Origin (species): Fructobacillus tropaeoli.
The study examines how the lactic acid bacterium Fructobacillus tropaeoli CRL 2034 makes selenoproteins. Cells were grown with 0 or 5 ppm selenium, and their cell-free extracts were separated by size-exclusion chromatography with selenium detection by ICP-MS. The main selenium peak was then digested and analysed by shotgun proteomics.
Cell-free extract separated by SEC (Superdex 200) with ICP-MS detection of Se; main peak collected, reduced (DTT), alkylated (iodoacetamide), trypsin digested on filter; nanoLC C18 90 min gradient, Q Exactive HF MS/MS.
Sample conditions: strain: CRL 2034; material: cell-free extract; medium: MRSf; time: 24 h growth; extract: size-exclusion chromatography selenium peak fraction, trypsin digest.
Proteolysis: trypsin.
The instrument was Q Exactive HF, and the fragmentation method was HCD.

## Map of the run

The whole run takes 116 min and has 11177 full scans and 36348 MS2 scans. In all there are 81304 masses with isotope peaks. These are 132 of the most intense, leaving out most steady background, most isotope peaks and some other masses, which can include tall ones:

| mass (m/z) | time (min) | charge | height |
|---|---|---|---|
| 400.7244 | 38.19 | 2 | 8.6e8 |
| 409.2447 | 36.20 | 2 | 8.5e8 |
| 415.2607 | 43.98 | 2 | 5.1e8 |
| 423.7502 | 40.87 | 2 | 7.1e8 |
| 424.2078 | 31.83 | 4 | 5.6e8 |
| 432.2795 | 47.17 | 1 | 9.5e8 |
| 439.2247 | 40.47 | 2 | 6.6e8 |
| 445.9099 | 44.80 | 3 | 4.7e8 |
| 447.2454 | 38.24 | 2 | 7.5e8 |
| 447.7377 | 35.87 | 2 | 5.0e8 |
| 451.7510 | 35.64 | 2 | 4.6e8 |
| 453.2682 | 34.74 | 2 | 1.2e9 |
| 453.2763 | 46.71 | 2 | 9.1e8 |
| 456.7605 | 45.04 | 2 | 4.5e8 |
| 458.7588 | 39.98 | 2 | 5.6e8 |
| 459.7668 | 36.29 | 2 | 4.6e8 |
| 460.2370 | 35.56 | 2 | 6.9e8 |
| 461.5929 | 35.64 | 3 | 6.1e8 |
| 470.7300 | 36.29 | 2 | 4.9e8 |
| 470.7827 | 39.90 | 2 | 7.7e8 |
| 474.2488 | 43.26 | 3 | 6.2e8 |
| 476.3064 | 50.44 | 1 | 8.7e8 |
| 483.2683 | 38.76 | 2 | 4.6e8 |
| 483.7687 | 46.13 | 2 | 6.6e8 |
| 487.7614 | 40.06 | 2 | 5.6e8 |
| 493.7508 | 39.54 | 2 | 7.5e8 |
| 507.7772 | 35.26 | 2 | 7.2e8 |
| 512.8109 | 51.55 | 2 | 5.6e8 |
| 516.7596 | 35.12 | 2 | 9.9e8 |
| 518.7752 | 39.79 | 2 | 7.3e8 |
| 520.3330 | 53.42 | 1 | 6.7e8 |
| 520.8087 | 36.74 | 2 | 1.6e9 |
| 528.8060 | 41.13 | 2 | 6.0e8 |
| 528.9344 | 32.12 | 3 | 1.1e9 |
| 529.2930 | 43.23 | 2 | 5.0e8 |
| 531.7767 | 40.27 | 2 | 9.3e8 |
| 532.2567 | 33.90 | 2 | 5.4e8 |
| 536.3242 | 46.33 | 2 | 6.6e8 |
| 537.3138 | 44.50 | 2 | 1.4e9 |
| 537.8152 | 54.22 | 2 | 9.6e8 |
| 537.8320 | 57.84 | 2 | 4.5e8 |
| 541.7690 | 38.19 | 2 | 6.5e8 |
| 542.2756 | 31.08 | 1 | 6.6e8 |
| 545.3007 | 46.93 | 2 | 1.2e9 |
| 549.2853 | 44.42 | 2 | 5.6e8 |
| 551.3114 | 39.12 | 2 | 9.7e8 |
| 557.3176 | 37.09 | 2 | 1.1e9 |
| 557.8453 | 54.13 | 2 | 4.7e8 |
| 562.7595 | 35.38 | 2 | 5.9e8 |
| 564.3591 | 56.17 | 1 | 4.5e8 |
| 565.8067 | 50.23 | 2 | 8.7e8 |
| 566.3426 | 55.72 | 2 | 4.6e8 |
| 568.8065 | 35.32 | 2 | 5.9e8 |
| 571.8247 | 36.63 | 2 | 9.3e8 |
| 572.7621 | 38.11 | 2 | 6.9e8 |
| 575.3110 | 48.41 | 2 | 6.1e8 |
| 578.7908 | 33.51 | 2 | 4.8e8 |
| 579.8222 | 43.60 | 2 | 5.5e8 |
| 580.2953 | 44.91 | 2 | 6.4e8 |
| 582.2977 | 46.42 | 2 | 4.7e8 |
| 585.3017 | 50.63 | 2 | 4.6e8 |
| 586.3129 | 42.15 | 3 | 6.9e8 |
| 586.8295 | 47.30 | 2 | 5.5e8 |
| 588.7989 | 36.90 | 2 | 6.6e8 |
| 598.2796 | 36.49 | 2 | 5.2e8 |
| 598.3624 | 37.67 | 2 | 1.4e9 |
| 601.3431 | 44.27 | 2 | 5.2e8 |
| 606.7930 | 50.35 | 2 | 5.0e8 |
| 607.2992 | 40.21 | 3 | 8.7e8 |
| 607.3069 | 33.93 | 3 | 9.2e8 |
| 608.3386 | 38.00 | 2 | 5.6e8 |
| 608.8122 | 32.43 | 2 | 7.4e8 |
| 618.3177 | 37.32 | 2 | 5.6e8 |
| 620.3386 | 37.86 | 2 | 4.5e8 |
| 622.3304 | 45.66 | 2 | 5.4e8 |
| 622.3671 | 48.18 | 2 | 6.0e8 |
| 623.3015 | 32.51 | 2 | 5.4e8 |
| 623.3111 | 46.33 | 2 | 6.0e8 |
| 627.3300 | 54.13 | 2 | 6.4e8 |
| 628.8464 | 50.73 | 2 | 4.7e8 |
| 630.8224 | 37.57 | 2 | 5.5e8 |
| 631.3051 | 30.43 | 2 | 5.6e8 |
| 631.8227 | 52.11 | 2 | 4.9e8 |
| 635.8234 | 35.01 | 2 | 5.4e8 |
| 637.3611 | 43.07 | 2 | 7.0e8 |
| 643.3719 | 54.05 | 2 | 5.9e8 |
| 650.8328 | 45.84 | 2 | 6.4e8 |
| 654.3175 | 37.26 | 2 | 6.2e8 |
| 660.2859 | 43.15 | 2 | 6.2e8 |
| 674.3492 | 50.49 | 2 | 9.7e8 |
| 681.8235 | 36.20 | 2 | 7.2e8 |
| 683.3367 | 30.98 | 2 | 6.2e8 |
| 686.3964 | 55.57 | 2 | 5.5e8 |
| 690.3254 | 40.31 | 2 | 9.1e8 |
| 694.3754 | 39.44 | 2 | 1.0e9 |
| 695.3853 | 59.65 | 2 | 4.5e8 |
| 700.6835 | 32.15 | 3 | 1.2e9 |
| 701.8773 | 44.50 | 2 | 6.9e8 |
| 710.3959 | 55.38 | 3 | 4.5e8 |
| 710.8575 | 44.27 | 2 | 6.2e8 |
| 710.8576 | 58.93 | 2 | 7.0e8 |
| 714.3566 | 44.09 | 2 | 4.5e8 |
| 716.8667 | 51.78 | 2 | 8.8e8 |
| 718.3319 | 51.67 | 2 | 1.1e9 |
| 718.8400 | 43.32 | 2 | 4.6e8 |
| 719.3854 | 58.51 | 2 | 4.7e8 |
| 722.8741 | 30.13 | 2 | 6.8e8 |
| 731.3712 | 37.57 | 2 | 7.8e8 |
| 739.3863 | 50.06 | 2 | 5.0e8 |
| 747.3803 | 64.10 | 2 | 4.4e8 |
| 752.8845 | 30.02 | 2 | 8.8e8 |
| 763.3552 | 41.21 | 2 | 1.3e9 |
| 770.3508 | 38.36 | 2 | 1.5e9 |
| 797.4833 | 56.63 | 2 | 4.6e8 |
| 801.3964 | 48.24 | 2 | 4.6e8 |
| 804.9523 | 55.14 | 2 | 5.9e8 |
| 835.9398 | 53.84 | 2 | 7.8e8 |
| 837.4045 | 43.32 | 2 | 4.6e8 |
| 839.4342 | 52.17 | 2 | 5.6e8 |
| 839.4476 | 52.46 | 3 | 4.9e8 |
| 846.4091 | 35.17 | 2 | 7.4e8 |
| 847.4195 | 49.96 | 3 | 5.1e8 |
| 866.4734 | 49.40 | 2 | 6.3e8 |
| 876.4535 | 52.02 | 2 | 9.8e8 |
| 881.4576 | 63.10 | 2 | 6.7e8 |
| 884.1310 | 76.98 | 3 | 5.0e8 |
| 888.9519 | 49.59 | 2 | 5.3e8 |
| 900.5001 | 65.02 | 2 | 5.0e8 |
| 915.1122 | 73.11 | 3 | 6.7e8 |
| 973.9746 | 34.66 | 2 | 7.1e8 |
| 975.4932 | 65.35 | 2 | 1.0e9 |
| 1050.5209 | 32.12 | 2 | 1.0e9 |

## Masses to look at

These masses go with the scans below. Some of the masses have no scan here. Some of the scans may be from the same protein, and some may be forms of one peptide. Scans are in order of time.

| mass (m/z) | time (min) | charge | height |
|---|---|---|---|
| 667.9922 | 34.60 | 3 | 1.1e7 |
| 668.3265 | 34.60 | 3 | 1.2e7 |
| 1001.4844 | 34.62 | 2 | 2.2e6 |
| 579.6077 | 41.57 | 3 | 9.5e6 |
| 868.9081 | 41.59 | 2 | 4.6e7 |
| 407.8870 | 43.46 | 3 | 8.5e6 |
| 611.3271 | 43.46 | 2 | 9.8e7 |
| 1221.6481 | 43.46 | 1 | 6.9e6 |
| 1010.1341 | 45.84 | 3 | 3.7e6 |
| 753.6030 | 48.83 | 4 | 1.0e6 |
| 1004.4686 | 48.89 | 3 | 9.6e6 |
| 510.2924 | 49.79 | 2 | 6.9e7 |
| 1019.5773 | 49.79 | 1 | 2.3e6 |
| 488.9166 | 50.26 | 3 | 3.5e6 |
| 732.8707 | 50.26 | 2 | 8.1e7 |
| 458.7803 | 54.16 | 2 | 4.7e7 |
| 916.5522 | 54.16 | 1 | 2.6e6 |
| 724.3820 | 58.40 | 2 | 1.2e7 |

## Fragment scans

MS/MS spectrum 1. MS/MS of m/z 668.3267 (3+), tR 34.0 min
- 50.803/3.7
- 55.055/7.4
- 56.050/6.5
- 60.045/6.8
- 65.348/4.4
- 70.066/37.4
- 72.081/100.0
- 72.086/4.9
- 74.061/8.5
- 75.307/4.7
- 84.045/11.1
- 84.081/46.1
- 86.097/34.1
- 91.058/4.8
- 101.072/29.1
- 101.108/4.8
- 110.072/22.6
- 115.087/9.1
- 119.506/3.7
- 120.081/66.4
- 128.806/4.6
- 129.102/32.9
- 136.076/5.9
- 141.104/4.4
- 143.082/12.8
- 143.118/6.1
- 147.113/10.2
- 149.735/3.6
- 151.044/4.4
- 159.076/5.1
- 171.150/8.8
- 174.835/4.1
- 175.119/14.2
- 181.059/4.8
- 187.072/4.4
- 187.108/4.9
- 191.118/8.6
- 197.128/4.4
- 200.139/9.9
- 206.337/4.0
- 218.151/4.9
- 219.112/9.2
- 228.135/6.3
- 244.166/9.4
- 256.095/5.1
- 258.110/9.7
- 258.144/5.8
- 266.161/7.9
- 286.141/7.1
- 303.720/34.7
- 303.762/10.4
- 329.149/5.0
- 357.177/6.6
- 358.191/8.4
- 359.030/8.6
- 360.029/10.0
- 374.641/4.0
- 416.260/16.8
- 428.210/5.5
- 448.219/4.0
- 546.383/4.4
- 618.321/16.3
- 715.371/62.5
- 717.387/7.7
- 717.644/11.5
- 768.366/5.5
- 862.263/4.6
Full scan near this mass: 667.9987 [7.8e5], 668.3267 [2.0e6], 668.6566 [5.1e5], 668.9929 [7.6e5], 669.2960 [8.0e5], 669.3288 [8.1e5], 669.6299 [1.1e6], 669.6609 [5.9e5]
Annotated peaks:
60.045 → S immonium
70.066 → P immonium
72.081 → V immonium
74.061 → T immonium
84.045 → E-H2O immonium
84.081 → K-NH3 immonium
86.097 → L/I immonium
101.072 → Q immonium
101.108 → K immonium
110.072 → H immonium
120.081 → F immonium
159.076 → int TG
175.119 → y1
191.118 → int FA-CO
197.128 → int VP
219.112 → int FA
258.144 → int KE
266.161 → b2
357.177 → int DQL
358.191 → y6++
416.260 → y3
618.321 → y5
715.371 → y6
768.366 → b7
Peptide matches: {"HKETGSQFASDVPSDQLR with an M+1 precursor": 0.80}
Source protein: LytR-Cps2A-Psr (LCP) family (Peptidoglyca n teichoic acid transferase) (Cps2a) (FTRO_0041500, A0A3F3H9F5), if the peptide is right

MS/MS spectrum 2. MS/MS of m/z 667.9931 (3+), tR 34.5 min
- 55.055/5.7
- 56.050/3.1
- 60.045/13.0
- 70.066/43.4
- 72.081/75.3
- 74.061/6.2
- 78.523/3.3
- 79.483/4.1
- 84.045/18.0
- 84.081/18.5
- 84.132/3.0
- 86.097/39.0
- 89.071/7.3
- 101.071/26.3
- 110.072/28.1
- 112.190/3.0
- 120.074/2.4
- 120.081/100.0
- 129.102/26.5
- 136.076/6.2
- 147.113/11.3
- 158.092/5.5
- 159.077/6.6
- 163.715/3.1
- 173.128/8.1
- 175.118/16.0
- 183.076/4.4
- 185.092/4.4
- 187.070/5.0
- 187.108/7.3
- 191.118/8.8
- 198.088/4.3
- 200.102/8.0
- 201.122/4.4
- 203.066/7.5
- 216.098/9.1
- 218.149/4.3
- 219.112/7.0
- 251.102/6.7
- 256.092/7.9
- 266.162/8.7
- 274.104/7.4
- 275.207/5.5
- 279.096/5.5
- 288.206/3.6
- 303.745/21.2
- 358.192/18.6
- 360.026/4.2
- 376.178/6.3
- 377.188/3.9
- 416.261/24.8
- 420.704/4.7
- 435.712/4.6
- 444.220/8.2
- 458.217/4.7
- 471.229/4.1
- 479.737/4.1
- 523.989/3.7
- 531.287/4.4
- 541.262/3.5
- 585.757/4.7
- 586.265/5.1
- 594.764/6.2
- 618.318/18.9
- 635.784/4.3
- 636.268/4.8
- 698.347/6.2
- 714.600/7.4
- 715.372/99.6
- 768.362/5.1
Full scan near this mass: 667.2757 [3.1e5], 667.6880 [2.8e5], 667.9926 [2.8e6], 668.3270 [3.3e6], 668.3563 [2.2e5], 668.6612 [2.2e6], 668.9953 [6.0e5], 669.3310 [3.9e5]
Annotated peaks:
60.045 → S immonium
70.066 → P immonium
72.081 → V immonium
74.061 → T immonium
84.045 → E-H2O immonium
84.081 → K-NH3 immonium
86.097 → L/I immonium
101.071 → Q immonium
110.072 → H immonium
120.081 → F immonium
158.092 → y1-NH3
159.077 → int TG
175.118 → y1
185.092 → int PS
191.118 → int FA-CO
198.088 → int SQ-H2O
203.066 → int SD
216.098 → int SQ
219.112 → int FA
256.092 → int ASD-H2O
266.162 → b2
274.104 → int ASD
288.206 → y2
358.192 → y6++
377.188 → b3-H2O
416.261 → y3
458.217 → b8++
531.287 → y4
541.262 → int PSDQL
585.757 → b11-H2O++
594.764 → b11++
618.318 → y5
635.784 → b12-NH3++
698.347 → y6-NH3
715.372 → y6
768.362 → b7
Peptide matches: {"HKETGSQFASDVPSDQLR": 0.99}
Source protein: LytR-Cps2A-Psr (LCP) family (Peptidoglyca n teichoic acid transferase) (Cps2a) (FTRO_0041500, A0A3F3H9F5)

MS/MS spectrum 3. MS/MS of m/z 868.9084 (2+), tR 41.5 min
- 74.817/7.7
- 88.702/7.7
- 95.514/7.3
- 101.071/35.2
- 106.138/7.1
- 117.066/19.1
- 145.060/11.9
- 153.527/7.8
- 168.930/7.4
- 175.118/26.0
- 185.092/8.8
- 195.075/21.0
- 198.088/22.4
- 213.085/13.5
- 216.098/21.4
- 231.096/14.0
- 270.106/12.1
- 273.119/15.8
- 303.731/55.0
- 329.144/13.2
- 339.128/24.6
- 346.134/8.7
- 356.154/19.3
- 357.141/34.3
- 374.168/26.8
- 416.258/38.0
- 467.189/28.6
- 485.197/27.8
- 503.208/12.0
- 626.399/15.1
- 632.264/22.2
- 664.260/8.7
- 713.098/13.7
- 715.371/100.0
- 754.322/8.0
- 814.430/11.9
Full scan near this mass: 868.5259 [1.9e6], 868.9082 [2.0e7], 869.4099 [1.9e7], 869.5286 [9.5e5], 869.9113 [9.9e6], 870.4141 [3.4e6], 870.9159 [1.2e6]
Compared with scan 2, this peptide measures about 265.16 Da lighter. Shared peaks include that scan's y1, y3 and y6. Shifted by that mass: scan 2's b7 to 503.208 (b5 here).
Annotated peaks:
101.071 → Q immonium
117.066 → int GS-CO
145.060 → int GS
175.118 → y1
185.092 → int PS
198.088 → int SQ-H2O
213.085 → b2-H2O
216.098 → int SQ
231.096 → b2
270.106 → b3-H2O
273.119 → int GSQ
357.141 → b4-H2O
374.168 → int TGSQ
416.258 → y3
485.197 → b5-H2O
503.208 → b5
632.264 → b6-H2O
715.371 → y6
814.430 → y7
Peptide matches: {"ETGSQFASDVPSDQLR": 0.90}
Source protein: LytR-Cps2A-Psr (LCP) family (Peptidoglyca n teichoic acid transferase) (Cps2a) (FTRO_0041500, A0A3F3H9F5)

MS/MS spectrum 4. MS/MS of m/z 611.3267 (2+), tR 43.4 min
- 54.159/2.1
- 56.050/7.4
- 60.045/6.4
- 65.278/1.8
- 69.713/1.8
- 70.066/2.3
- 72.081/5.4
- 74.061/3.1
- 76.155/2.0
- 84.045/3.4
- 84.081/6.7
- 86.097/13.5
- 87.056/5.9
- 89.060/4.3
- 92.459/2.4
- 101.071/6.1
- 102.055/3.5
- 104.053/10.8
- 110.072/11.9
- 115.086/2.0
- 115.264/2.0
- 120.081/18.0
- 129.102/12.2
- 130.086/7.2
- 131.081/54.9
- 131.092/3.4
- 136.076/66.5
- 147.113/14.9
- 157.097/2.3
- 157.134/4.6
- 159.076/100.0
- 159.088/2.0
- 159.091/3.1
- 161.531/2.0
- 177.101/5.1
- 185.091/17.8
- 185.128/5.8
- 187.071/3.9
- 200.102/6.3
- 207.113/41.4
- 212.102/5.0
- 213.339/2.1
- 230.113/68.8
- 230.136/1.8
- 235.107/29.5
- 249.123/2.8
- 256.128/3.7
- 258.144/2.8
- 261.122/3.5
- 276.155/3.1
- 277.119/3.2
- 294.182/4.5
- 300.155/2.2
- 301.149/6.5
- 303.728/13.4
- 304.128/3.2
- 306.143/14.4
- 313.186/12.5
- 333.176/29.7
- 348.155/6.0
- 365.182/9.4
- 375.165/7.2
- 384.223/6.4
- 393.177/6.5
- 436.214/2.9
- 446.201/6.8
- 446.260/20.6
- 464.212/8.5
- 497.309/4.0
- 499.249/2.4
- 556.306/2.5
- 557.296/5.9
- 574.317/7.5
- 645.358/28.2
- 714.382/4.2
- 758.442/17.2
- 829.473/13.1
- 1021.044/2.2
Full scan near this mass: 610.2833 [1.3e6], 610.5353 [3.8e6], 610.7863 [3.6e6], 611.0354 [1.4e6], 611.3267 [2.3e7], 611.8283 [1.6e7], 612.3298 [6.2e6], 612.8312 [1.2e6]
Annotated peaks:
60.045 → a1
84.045 → E-H2O immonium
84.081 → K-NH3 immonium
86.097 → L/I immonium
101.071 → Q immonium
102.055 → E immonium
129.102 → y1-H2O
130.086 → y1-NH3
131.081 → a2
136.076 → Y immonium
147.113 → y1
157.134 → int AL-CO
159.076 → b2
185.128 → int AL
187.071 → int GE
200.102 → int AQ
207.113 → int AY-CO
212.102 → b3-H2O
230.113 → b3
235.107 → int AY
258.144 → y2-H2O
276.155 → y2
300.155 → int IGE
306.143 → int AAY
313.186 → int LAQ
333.176 → y3
365.182 → a4
375.165 → b4-H2O
384.223 → int ALAQ
393.177 → b4
446.201 → b5-H2O
446.260 → y4
464.212 → b5
556.306 → y5-H2O
557.296 → y5-NH3
574.317 → y5
645.358 → y6
758.442 → y7
829.473 → y8
Peptide matches: {"SAAYALAQIGEK": 0.99}
Source protein: LytR-Cps2A-Psr (LCP) family (Peptidoglyca n teichoic acid transferase) (Cps2a) (FTRO_0041500, A0A3F3H9F5)

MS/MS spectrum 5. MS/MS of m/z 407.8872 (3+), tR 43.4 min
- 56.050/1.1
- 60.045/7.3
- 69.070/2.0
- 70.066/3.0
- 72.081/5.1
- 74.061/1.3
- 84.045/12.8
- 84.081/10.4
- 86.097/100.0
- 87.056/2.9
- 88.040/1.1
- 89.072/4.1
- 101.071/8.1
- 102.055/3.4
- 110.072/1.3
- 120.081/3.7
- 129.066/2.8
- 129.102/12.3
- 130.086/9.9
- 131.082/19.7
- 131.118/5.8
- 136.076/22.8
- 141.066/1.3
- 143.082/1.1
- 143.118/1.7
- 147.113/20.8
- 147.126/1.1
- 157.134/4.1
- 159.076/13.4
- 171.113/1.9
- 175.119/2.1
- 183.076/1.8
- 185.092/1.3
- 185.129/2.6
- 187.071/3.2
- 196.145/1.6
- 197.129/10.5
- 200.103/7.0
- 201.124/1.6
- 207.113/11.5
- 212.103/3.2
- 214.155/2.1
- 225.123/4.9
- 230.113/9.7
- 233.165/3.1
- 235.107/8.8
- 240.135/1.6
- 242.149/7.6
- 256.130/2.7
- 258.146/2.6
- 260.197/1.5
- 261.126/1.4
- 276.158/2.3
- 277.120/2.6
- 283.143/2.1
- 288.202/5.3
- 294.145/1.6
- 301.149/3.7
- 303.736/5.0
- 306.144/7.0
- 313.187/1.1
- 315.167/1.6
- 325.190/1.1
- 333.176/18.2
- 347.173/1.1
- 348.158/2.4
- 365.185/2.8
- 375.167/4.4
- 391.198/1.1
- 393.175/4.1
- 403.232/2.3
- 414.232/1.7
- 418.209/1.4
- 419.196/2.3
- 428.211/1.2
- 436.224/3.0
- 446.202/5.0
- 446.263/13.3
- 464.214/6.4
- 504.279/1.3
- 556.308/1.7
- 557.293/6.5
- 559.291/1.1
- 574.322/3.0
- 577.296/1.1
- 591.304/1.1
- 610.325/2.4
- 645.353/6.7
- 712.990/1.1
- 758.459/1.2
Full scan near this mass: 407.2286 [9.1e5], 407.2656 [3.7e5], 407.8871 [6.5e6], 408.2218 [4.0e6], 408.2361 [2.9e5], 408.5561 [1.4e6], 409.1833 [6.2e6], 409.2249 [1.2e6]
The same neutral mass as scan 4, at another charge and at about the same time. Recurring here: scan 4's b4, b5, y1, y2, y3, y4, y5 and y6.
Annotated peaks:
60.045 → a1
74.061 → y1++
84.045 → E-H2O immonium
84.081 → K-NH3 immonium
86.097 → L/I immonium
101.071 → Q immonium
102.055 → E immonium
129.102 → y1-H2O
130.086 → y1-NH3
131.082 → a2
136.076 → Y immonium
141.066 → b2-H2O
143.082 → int AA
143.118 → int IG-CO
147.113 → y1
157.134 → int AL-CO
159.076 → b2
171.113 → int IG
185.129 → int AL
187.071 → int GE
200.103 → int AQ
207.113 → int AY-CO
212.103 → b3-H2O
214.155 → int QI-CO
230.113 → b3
235.107 → int AY
242.149 → int QI
258.146 → y2-H2O
276.158 → y2
306.144 → int AAY
313.187 → int LAQ
315.167 → y3-H2O
333.176 → y3
375.167 → b4-H2O
393.175 → b4
428.211 → int QIGE
446.202 → b5-H2O
446.263 → y4
464.214 → b5
556.308 → y5-H2O
557.293 → y5-NH3
559.291 → b6-H2O
574.322 → y5
577.296 → b6
645.353 → y6
Peptide matches: {"SAAYALAQIGEK": 0.99}
Source protein: LytR-Cps2A-Psr (LCP) family (Peptidoglyca n teichoic acid transferase) (Cps2a) (FTRO_0041500, A0A3F3H9F5)

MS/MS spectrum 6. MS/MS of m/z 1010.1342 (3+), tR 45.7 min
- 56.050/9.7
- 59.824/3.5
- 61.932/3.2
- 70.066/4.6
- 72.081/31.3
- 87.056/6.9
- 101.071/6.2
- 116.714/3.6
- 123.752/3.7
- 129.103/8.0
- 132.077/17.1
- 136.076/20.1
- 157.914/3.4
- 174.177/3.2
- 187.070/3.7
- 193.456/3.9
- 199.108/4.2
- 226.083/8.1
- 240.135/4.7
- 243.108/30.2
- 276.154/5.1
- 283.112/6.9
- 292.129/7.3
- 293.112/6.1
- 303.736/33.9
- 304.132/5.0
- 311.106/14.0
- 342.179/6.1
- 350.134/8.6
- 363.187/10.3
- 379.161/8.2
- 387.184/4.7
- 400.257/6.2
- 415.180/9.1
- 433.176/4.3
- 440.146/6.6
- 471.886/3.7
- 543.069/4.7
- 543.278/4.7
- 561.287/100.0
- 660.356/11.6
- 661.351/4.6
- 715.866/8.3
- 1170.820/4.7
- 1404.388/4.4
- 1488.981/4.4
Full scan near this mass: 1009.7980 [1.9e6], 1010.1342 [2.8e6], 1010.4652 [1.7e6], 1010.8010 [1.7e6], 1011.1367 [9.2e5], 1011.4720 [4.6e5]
Annotated peaks:
70.066 → P immonium
72.081 → V immonium
87.056 → a1
101.071 → Q immonium
129.103 → y1-H2O
136.076 → Y immonium
187.070 → int EG
199.108 → int PT
226.083 → b2-NH3
243.108 → b2
276.154 → y2
283.112 → int M[Oxidation]Y-CO
292.129 → int YQ
293.112 → int YE
304.132 → int GVM[Oxidation]
311.106 → int M[Oxidation]Y
342.179 → b3
350.134 → int YEG
363.187 → y3
379.161 → int SYQ
415.180 → int PTSE
440.146 → int M[Oxidation]YE
543.278 → y5-H2O
561.287 → y5
660.356 → y6
Peptide matches: {"NQVSDHLQGQGVM[Oxidation]YEGVSYQMVPTSEK with an M+1 precursor": 0.45, "NQVSDHLQGQGVMYEGVSYQM[Oxidation]VPTSEK with an M+1 precursor": 0.15}
Source protein: LytR-Cps2A-Psr (LCP) family (Peptidoglyca n teichoic acid transferase) (Cps2a) (FTRO_0041500, A0A3F3H9F5), if the peptide is right

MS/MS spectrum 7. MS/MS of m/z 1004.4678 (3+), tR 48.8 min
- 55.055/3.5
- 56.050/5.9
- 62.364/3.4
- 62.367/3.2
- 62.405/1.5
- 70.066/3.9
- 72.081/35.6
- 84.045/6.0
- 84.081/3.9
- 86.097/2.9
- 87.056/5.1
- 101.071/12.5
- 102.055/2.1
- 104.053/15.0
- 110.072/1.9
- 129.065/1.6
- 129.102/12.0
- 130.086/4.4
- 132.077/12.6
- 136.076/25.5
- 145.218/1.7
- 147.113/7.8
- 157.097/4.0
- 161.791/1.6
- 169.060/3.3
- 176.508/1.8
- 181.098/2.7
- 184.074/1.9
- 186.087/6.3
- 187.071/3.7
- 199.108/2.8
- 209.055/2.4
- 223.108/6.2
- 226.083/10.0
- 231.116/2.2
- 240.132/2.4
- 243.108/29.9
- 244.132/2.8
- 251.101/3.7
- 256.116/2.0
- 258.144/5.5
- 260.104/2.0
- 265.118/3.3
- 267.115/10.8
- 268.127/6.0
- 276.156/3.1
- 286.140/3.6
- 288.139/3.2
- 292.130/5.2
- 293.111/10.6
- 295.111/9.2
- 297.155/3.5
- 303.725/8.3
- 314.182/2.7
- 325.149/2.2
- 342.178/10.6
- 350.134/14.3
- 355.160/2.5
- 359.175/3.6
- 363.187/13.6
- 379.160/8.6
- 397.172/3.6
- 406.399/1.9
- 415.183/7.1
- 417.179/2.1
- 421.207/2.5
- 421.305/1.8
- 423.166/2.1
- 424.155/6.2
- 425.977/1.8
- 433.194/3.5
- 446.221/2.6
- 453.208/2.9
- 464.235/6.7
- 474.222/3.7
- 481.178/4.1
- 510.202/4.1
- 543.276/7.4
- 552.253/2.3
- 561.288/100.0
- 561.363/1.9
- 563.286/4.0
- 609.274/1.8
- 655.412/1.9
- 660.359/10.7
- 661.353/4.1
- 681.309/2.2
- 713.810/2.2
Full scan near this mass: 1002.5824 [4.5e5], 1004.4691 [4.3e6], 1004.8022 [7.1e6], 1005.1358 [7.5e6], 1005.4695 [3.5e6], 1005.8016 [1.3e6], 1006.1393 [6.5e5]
Annotated peaks:
70.066 → P immonium
72.081 → V immonium
84.045 → E-H2O immonium
84.081 → K-NH3 immonium
86.097 → L/I immonium
87.056 → a1
101.071 → Q immonium
102.055 → E immonium
104.053 → M immonium
110.072 → H immonium
129.102 → y1-H2O
130.086 → y1-NH3
136.076 → Y immonium
147.113 → y1
157.097 → int GV
169.060 → int EG-H2O
181.098 → int PT-H2O
186.087 → int QG
187.071 → int EG
199.108 → int PT
223.108 → int SY-CO
226.083 → b2-NH3
231.116 → int VM
243.108 → b2
251.101 → int SY
258.144 → y2-H2O
260.104 → int QM
265.118 → int YE-CO
267.115 → int MY-CO
268.127 → int EGV-H2O
276.156 → y2
286.140 → int EGV
288.139 → int GVM
292.130 → int YQ
293.111 → int YE
295.111 → int MY
314.182 → a3
325.149 → b3-NH3
342.178 → b3
350.134 → int YEG
359.175 → int QMV
363.187 → y3
379.160 → int SYQ
415.183 → int PTSE
424.155 → int MYE
446.221 → y4-H2O
453.208 → b8-NH3++
464.235 → y4
481.178 → int MYEG
510.202 → int SYQM
543.276 → y5-H2O
561.288 → y5
660.359 → y6
Peptide matches: {"NQVSDHLQGQGVMYEGVSYQMVPTSEK": 0.90}
Source protein: LytR-Cps2A-Psr (LCP) family (Peptidoglyca n teichoic acid transferase) (Cps2a) (FTRO_0041500, A0A3F3H9F5)

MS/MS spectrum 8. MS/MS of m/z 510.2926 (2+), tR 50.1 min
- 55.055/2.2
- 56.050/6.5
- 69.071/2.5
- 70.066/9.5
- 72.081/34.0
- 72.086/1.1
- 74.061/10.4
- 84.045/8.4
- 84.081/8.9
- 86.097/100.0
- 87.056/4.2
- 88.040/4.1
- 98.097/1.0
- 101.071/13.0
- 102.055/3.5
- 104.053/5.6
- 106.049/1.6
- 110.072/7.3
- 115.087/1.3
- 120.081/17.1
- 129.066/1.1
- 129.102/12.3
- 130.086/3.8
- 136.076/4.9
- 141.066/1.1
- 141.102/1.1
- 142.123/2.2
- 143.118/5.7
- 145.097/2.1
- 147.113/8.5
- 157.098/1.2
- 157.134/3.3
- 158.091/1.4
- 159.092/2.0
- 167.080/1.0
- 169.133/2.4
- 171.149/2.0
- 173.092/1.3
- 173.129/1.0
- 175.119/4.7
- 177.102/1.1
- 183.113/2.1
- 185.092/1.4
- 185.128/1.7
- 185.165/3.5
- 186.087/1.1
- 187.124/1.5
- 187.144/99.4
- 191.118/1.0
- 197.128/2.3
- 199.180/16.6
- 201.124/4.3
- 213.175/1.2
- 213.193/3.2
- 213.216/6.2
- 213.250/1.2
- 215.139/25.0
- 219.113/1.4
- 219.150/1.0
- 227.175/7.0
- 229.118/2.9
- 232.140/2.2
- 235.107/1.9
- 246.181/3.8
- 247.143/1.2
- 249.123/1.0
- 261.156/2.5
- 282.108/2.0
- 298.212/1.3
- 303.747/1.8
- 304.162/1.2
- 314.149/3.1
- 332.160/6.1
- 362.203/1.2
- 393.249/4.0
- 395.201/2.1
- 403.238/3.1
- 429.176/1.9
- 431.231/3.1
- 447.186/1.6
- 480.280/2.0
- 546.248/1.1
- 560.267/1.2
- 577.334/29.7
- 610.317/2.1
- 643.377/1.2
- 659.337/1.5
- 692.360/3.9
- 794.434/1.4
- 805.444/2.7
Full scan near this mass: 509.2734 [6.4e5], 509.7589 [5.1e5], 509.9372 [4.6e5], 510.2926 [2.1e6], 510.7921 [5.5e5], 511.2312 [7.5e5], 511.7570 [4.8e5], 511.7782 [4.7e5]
Annotated peaks:
70.066 → P immonium
72.081 → V immonium
74.061 → a1
84.081 → K-NH3 immonium
86.097 → L/I immonium
88.040 → D immonium
120.081 → F immonium
129.102 → y1-H2O
130.086 → y1-NH3
147.113 → y1
157.098 → int PS-CO
167.080 → int PS-H2O
185.092 → int PS
187.144 → a2
197.128 → b2-H2O
199.180 → int LI-CO
201.124 → int ID-CO
215.139 → b2
219.150 → int FV-CO
227.175 → int LI
229.118 → int ID
235.107 → int SF
246.181 → y2
247.143 → int FV
314.149 → int PSF-H2O
332.160 → int PSF
393.249 → y3
431.231 → int PSFV
447.186 → int DPSF
480.280 → y4
577.334 → y5
692.360 → y6
805.444 → y7
Peptide matches: {"TLIDPSFVK": 0.99}
Source protein: LytR-Cps2A-Psr (LCP) family (Peptidoglyca n teichoic acid transferase) (Cps2a) (FTRO_0041500, A0A3F3H9F5)

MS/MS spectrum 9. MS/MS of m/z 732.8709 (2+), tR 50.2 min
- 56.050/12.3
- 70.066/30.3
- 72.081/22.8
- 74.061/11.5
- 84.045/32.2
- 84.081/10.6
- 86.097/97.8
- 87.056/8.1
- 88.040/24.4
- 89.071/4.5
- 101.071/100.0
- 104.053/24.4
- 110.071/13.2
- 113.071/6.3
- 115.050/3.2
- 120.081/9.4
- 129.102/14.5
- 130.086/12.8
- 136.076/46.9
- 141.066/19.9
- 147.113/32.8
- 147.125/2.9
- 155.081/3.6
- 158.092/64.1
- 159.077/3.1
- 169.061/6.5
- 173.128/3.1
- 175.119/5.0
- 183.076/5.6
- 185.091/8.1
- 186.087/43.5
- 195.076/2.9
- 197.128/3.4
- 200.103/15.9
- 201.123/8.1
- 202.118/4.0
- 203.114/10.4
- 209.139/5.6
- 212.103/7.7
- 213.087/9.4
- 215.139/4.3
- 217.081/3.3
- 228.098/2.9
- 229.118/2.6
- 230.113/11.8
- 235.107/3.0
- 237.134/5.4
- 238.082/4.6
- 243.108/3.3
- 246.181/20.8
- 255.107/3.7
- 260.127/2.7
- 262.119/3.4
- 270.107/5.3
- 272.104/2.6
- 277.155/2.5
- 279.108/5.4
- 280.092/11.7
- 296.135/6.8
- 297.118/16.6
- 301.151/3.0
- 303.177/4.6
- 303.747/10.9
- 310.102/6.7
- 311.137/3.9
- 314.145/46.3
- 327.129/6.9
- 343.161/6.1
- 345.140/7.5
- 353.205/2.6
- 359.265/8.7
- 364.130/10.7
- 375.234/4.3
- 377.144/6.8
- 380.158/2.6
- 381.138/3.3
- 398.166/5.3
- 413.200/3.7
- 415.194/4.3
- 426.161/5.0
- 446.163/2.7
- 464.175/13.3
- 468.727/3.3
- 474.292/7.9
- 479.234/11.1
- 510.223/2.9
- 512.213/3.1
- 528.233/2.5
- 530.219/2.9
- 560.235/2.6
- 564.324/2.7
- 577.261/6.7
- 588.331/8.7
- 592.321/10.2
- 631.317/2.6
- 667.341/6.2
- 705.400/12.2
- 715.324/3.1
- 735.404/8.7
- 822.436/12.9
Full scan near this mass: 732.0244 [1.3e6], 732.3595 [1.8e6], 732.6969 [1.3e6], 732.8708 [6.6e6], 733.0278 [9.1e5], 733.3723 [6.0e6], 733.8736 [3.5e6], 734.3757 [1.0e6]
Annotated peaks:
72.081 → V immonium
74.061 → T immonium
84.045 → Q-NH3 immonium
84.081 → K-NH3 immonium
86.097 → L/I immonium
87.056 → a1
88.040 → D immonium
101.071 → Q immonium
120.081 → F immonium
129.102 → y1-H2O
130.086 → y1-NH3
147.113 → y1
158.092 → a2
169.061 → b2-NH3
186.087 → b2
246.181 → y2
296.135 → b3-H2O
297.118 → b3-NH3
301.151 → int AQT
314.145 → b3
327.129 → int QTD-H2O
343.161 → int NDI
345.140 → int QTD
359.265 → y3
377.144 → int FND
398.166 → b4-NH3
415.194 → b4
464.175 → int SFND
474.292 → y4
512.213 → b5-H2O
530.219 → b5
588.331 → y5
667.341 → y12-NH3++
735.404 → y6
822.436 → y7
Peptide matches: {"NAQTDLSFNDIVK": 0.99}
Source protein: LytR-Cps2A-Psr (LCP) family (Peptidoglyca n teichoic acid transferase) (Cps2a) (FTRO_0041500, A0A3F3H9F5)

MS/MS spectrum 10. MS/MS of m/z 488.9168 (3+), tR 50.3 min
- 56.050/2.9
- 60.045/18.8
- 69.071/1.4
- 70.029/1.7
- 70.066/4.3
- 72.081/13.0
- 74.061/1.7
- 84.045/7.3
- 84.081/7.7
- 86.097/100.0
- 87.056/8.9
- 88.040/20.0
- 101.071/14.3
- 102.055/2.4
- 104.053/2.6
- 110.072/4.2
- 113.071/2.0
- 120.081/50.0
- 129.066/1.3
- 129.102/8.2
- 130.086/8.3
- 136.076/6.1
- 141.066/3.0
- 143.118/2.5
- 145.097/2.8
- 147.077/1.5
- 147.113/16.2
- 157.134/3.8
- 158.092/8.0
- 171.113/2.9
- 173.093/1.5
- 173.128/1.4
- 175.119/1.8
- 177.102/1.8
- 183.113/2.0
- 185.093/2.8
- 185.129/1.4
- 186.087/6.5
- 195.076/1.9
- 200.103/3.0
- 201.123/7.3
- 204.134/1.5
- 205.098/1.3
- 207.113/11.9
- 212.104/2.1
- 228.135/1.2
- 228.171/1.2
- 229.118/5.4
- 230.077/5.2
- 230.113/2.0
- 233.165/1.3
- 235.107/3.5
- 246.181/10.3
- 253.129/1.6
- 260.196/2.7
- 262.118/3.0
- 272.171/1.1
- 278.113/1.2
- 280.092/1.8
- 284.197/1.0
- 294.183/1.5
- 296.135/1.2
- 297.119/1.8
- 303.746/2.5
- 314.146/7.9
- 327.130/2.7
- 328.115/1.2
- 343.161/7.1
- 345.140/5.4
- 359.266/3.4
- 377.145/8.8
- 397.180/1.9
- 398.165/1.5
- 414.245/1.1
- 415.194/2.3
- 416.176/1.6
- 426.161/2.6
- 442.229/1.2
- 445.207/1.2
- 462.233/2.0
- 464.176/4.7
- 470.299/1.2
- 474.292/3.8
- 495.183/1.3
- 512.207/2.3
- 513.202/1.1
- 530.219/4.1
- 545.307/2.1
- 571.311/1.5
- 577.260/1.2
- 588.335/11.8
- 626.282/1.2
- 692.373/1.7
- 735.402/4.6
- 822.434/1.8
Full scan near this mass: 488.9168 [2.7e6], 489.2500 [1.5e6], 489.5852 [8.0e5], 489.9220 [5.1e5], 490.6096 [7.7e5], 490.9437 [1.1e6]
Same neutral mass as scan 9, in a different charge state and at about the same time. Shared peaks include that scan's b5, y1, y2, y3, y4, y5, y6 and y7.
Annotated peaks:
60.045 → S immonium
72.081 → V immonium
74.061 → y1++
84.045 → Q-NH3 immonium
84.081 → K-NH3 immonium
86.097 → L/I immonium
87.056 → a1
88.040 → D immonium
101.071 → Q immonium
120.081 → F immonium
129.102 → y1-H2O
130.086 → y1-NH3
147.113 → y1
158.092 → a2
173.128 → int LS-CO
183.113 → int LS-H2O
186.087 → b2
200.103 → int AQ
201.123 → int LS
207.113 → int SF-CO
212.104 → int QT-H2O
228.171 → y2-H2O
229.118 → int DL
230.077 → int ND
230.113 → int QT
235.107 → int SF
246.181 → y2
262.118 → int FN
296.135 → b3-H2O
297.119 → b3-NH3
314.146 → b3
327.130 → int QTD-H2O
343.161 → int NDI
345.140 → int QTD
359.266 → y3
377.145 → int FND
397.180 → b4-H2O
398.165 → b4-NH3
415.194 → b4
416.176 → int AQTD
442.229 → int NDIV
462.233 → int LSFN
464.176 → int SFND
474.292 → y4
512.207 → b5-H2O
530.219 → b5
571.311 → y5-NH3
588.335 → y5
626.282 → b6-NH3
735.402 → y6
822.434 → y7
Peptide matches: {"NAQTDLSFNDIVK": 0.99}
Source protein: LytR-Cps2A-Psr (LCP) family (Peptidoglyca n teichoic acid transferase) (Cps2a) (FTRO_0041500, A0A3F3H9F5)

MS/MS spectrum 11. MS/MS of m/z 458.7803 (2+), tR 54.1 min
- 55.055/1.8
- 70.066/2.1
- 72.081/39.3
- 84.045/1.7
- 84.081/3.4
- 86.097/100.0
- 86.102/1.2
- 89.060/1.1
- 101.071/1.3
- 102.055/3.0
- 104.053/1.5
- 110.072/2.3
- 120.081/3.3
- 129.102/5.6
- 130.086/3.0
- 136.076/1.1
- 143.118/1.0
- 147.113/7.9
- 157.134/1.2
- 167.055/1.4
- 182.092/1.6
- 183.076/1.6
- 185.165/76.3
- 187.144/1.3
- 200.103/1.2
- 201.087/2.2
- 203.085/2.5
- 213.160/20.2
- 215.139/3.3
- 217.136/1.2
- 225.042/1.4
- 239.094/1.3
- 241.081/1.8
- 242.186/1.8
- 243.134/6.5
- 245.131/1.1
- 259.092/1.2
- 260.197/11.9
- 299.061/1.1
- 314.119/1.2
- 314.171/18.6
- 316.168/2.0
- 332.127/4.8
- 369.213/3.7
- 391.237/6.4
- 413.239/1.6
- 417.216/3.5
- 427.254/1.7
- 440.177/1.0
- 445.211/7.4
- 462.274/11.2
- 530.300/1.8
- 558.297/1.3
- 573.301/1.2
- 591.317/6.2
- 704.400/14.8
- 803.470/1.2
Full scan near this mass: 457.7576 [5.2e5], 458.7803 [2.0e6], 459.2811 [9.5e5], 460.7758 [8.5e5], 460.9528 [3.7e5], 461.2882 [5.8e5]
Annotated peaks:
72.081 → V immonium
84.045 → E-H2O immonium
84.081 → K-NH3 immonium
86.097 → L/I immonium
102.055 → E immonium
104.053 → M immonium
129.102 → y1-H2O
130.086 → y1-NH3
147.113 → y1
183.076 → int EA-H2O
185.165 → a2
201.087 → int EA
203.085 → int AM
213.160 → b2
215.139 → int LE-CO
217.136 → int ML-CO
242.186 → y2-H2O
243.134 → int LE
245.131 → int ML
260.197 → y2
314.119 → int EAM-H2O
314.171 → int LEA
316.168 → int AML
332.127 → int EAM
391.237 → y3
413.239 → int VLEA
445.211 → int LEAM
462.274 → y4
573.301 → y5-H2O
591.317 → y5
704.400 → y6
803.470 → y7
Peptide matches: {"LVLEAMLK": 0.99}
Source protein: LytR-Cps2A-Psr (LCP) family (Peptidoglyca n teichoic acid transferase) (Cps2a) (FTRO_0041500, A0A3F3H9F5)

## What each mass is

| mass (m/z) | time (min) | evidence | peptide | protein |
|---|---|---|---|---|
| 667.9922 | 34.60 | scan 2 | HKETGSQFASDVPSDQLR | LytR-Cps2A-Psr (LCP) family (Peptidoglyca n teichoic acid transferase) (Cps2a) (A0A3F3H9F5) |
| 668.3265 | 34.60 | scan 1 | HKETGSQFASDVPSDQLR with an M+1 precursor (uncertain) | LytR-Cps2A-Psr (LCP) family (Peptidoglyca n teichoic acid transferase) (Cps2a) (A0A3F3H9F5), if the peptide is right |
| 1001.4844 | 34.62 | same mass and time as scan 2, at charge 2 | HKETGSQFASDVPSDQLR | LytR-Cps2A-Psr (LCP) family (Peptidoglyca n teichoic acid transferase) (Cps2a) (A0A3F3H9F5) |
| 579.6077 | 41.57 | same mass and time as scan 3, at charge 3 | ETGSQFASDVPSDQLR | LytR-Cps2A-Psr (LCP) family (Peptidoglyca n teichoic acid transferase) (Cps2a) (A0A3F3H9F5) |
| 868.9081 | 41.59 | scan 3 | ETGSQFASDVPSDQLR | LytR-Cps2A-Psr (LCP) family (Peptidoglyca n teichoic acid transferase) (Cps2a) (A0A3F3H9F5) |
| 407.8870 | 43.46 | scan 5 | SAAYALAQIGEK | LytR-Cps2A-Psr (LCP) family (Peptidoglyca n teichoic acid transferase) (Cps2a) (A0A3F3H9F5) |
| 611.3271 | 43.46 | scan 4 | SAAYALAQIGEK | LytR-Cps2A-Psr (LCP) family (Peptidoglyca n teichoic acid transferase) (Cps2a) (A0A3F3H9F5) |
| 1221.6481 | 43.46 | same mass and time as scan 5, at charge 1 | SAAYALAQIGEK | LytR-Cps2A-Psr (LCP) family (Peptidoglyca n teichoic acid transferase) (Cps2a) (A0A3F3H9F5) |
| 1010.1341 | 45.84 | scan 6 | NQVSDHLQGQGVM[Oxidation]YEGVSYQMVPTSEK with an M+1 precursor (only a guess) | LytR-Cps2A-Psr (LCP) family (Peptidoglyca n teichoic acid transferase) (Cps2a) (A0A3F3H9F5), if the peptide is right |
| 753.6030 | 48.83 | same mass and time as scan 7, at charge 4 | NQVSDHLQGQGVMYEGVSYQMVPTSEK | LytR-Cps2A-Psr (LCP) family (Peptidoglyca n teichoic acid transferase) (Cps2a) (A0A3F3H9F5) |
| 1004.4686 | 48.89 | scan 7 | NQVSDHLQGQGVMYEGVSYQMVPTSEK | LytR-Cps2A-Psr (LCP) family (Peptidoglyca n teichoic acid transferase) (Cps2a) (A0A3F3H9F5) |
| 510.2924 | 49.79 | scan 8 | TLIDPSFVK | LytR-Cps2A-Psr (LCP) family (Peptidoglyca n teichoic acid transferase) (Cps2a) (A0A3F3H9F5) |
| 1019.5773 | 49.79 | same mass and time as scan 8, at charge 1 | TLIDPSFVK | LytR-Cps2A-Psr (LCP) family (Peptidoglyca n teichoic acid transferase) (Cps2a) (A0A3F3H9F5) |
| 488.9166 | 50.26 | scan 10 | NAQTDLSFNDIVK | LytR-Cps2A-Psr (LCP) family (Peptidoglyca n teichoic acid transferase) (Cps2a) (A0A3F3H9F5) |
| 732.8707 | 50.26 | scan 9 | NAQTDLSFNDIVK | LytR-Cps2A-Psr (LCP) family (Peptidoglyca n teichoic acid transferase) (Cps2a) (A0A3F3H9F5) |
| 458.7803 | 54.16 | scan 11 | LVLEAMLK | LytR-Cps2A-Psr (LCP) family (Peptidoglyca n teichoic acid transferase) (Cps2a) (A0A3F3H9F5) |
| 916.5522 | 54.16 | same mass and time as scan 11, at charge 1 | LVLEAMLK | LytR-Cps2A-Psr (LCP) family (Peptidoglyca n teichoic acid transferase) (Cps2a) (A0A3F3H9F5) |
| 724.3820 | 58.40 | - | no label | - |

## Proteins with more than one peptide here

- Scans 2, 3, 4, 5, 7, 8, 9, 10 and 11: 7 peptides of LytR-Cps2A-Psr (LCP) family (Peptidoglyca n teichoic acid transferase) (Cps2a) (FTRO_0041500, A0A3F3H9F5). These scans cover residues 264-271, 278-286, 291-303, 314-340 and 355-384 of its 387 residues. Scans 1 and 6 may belong here too.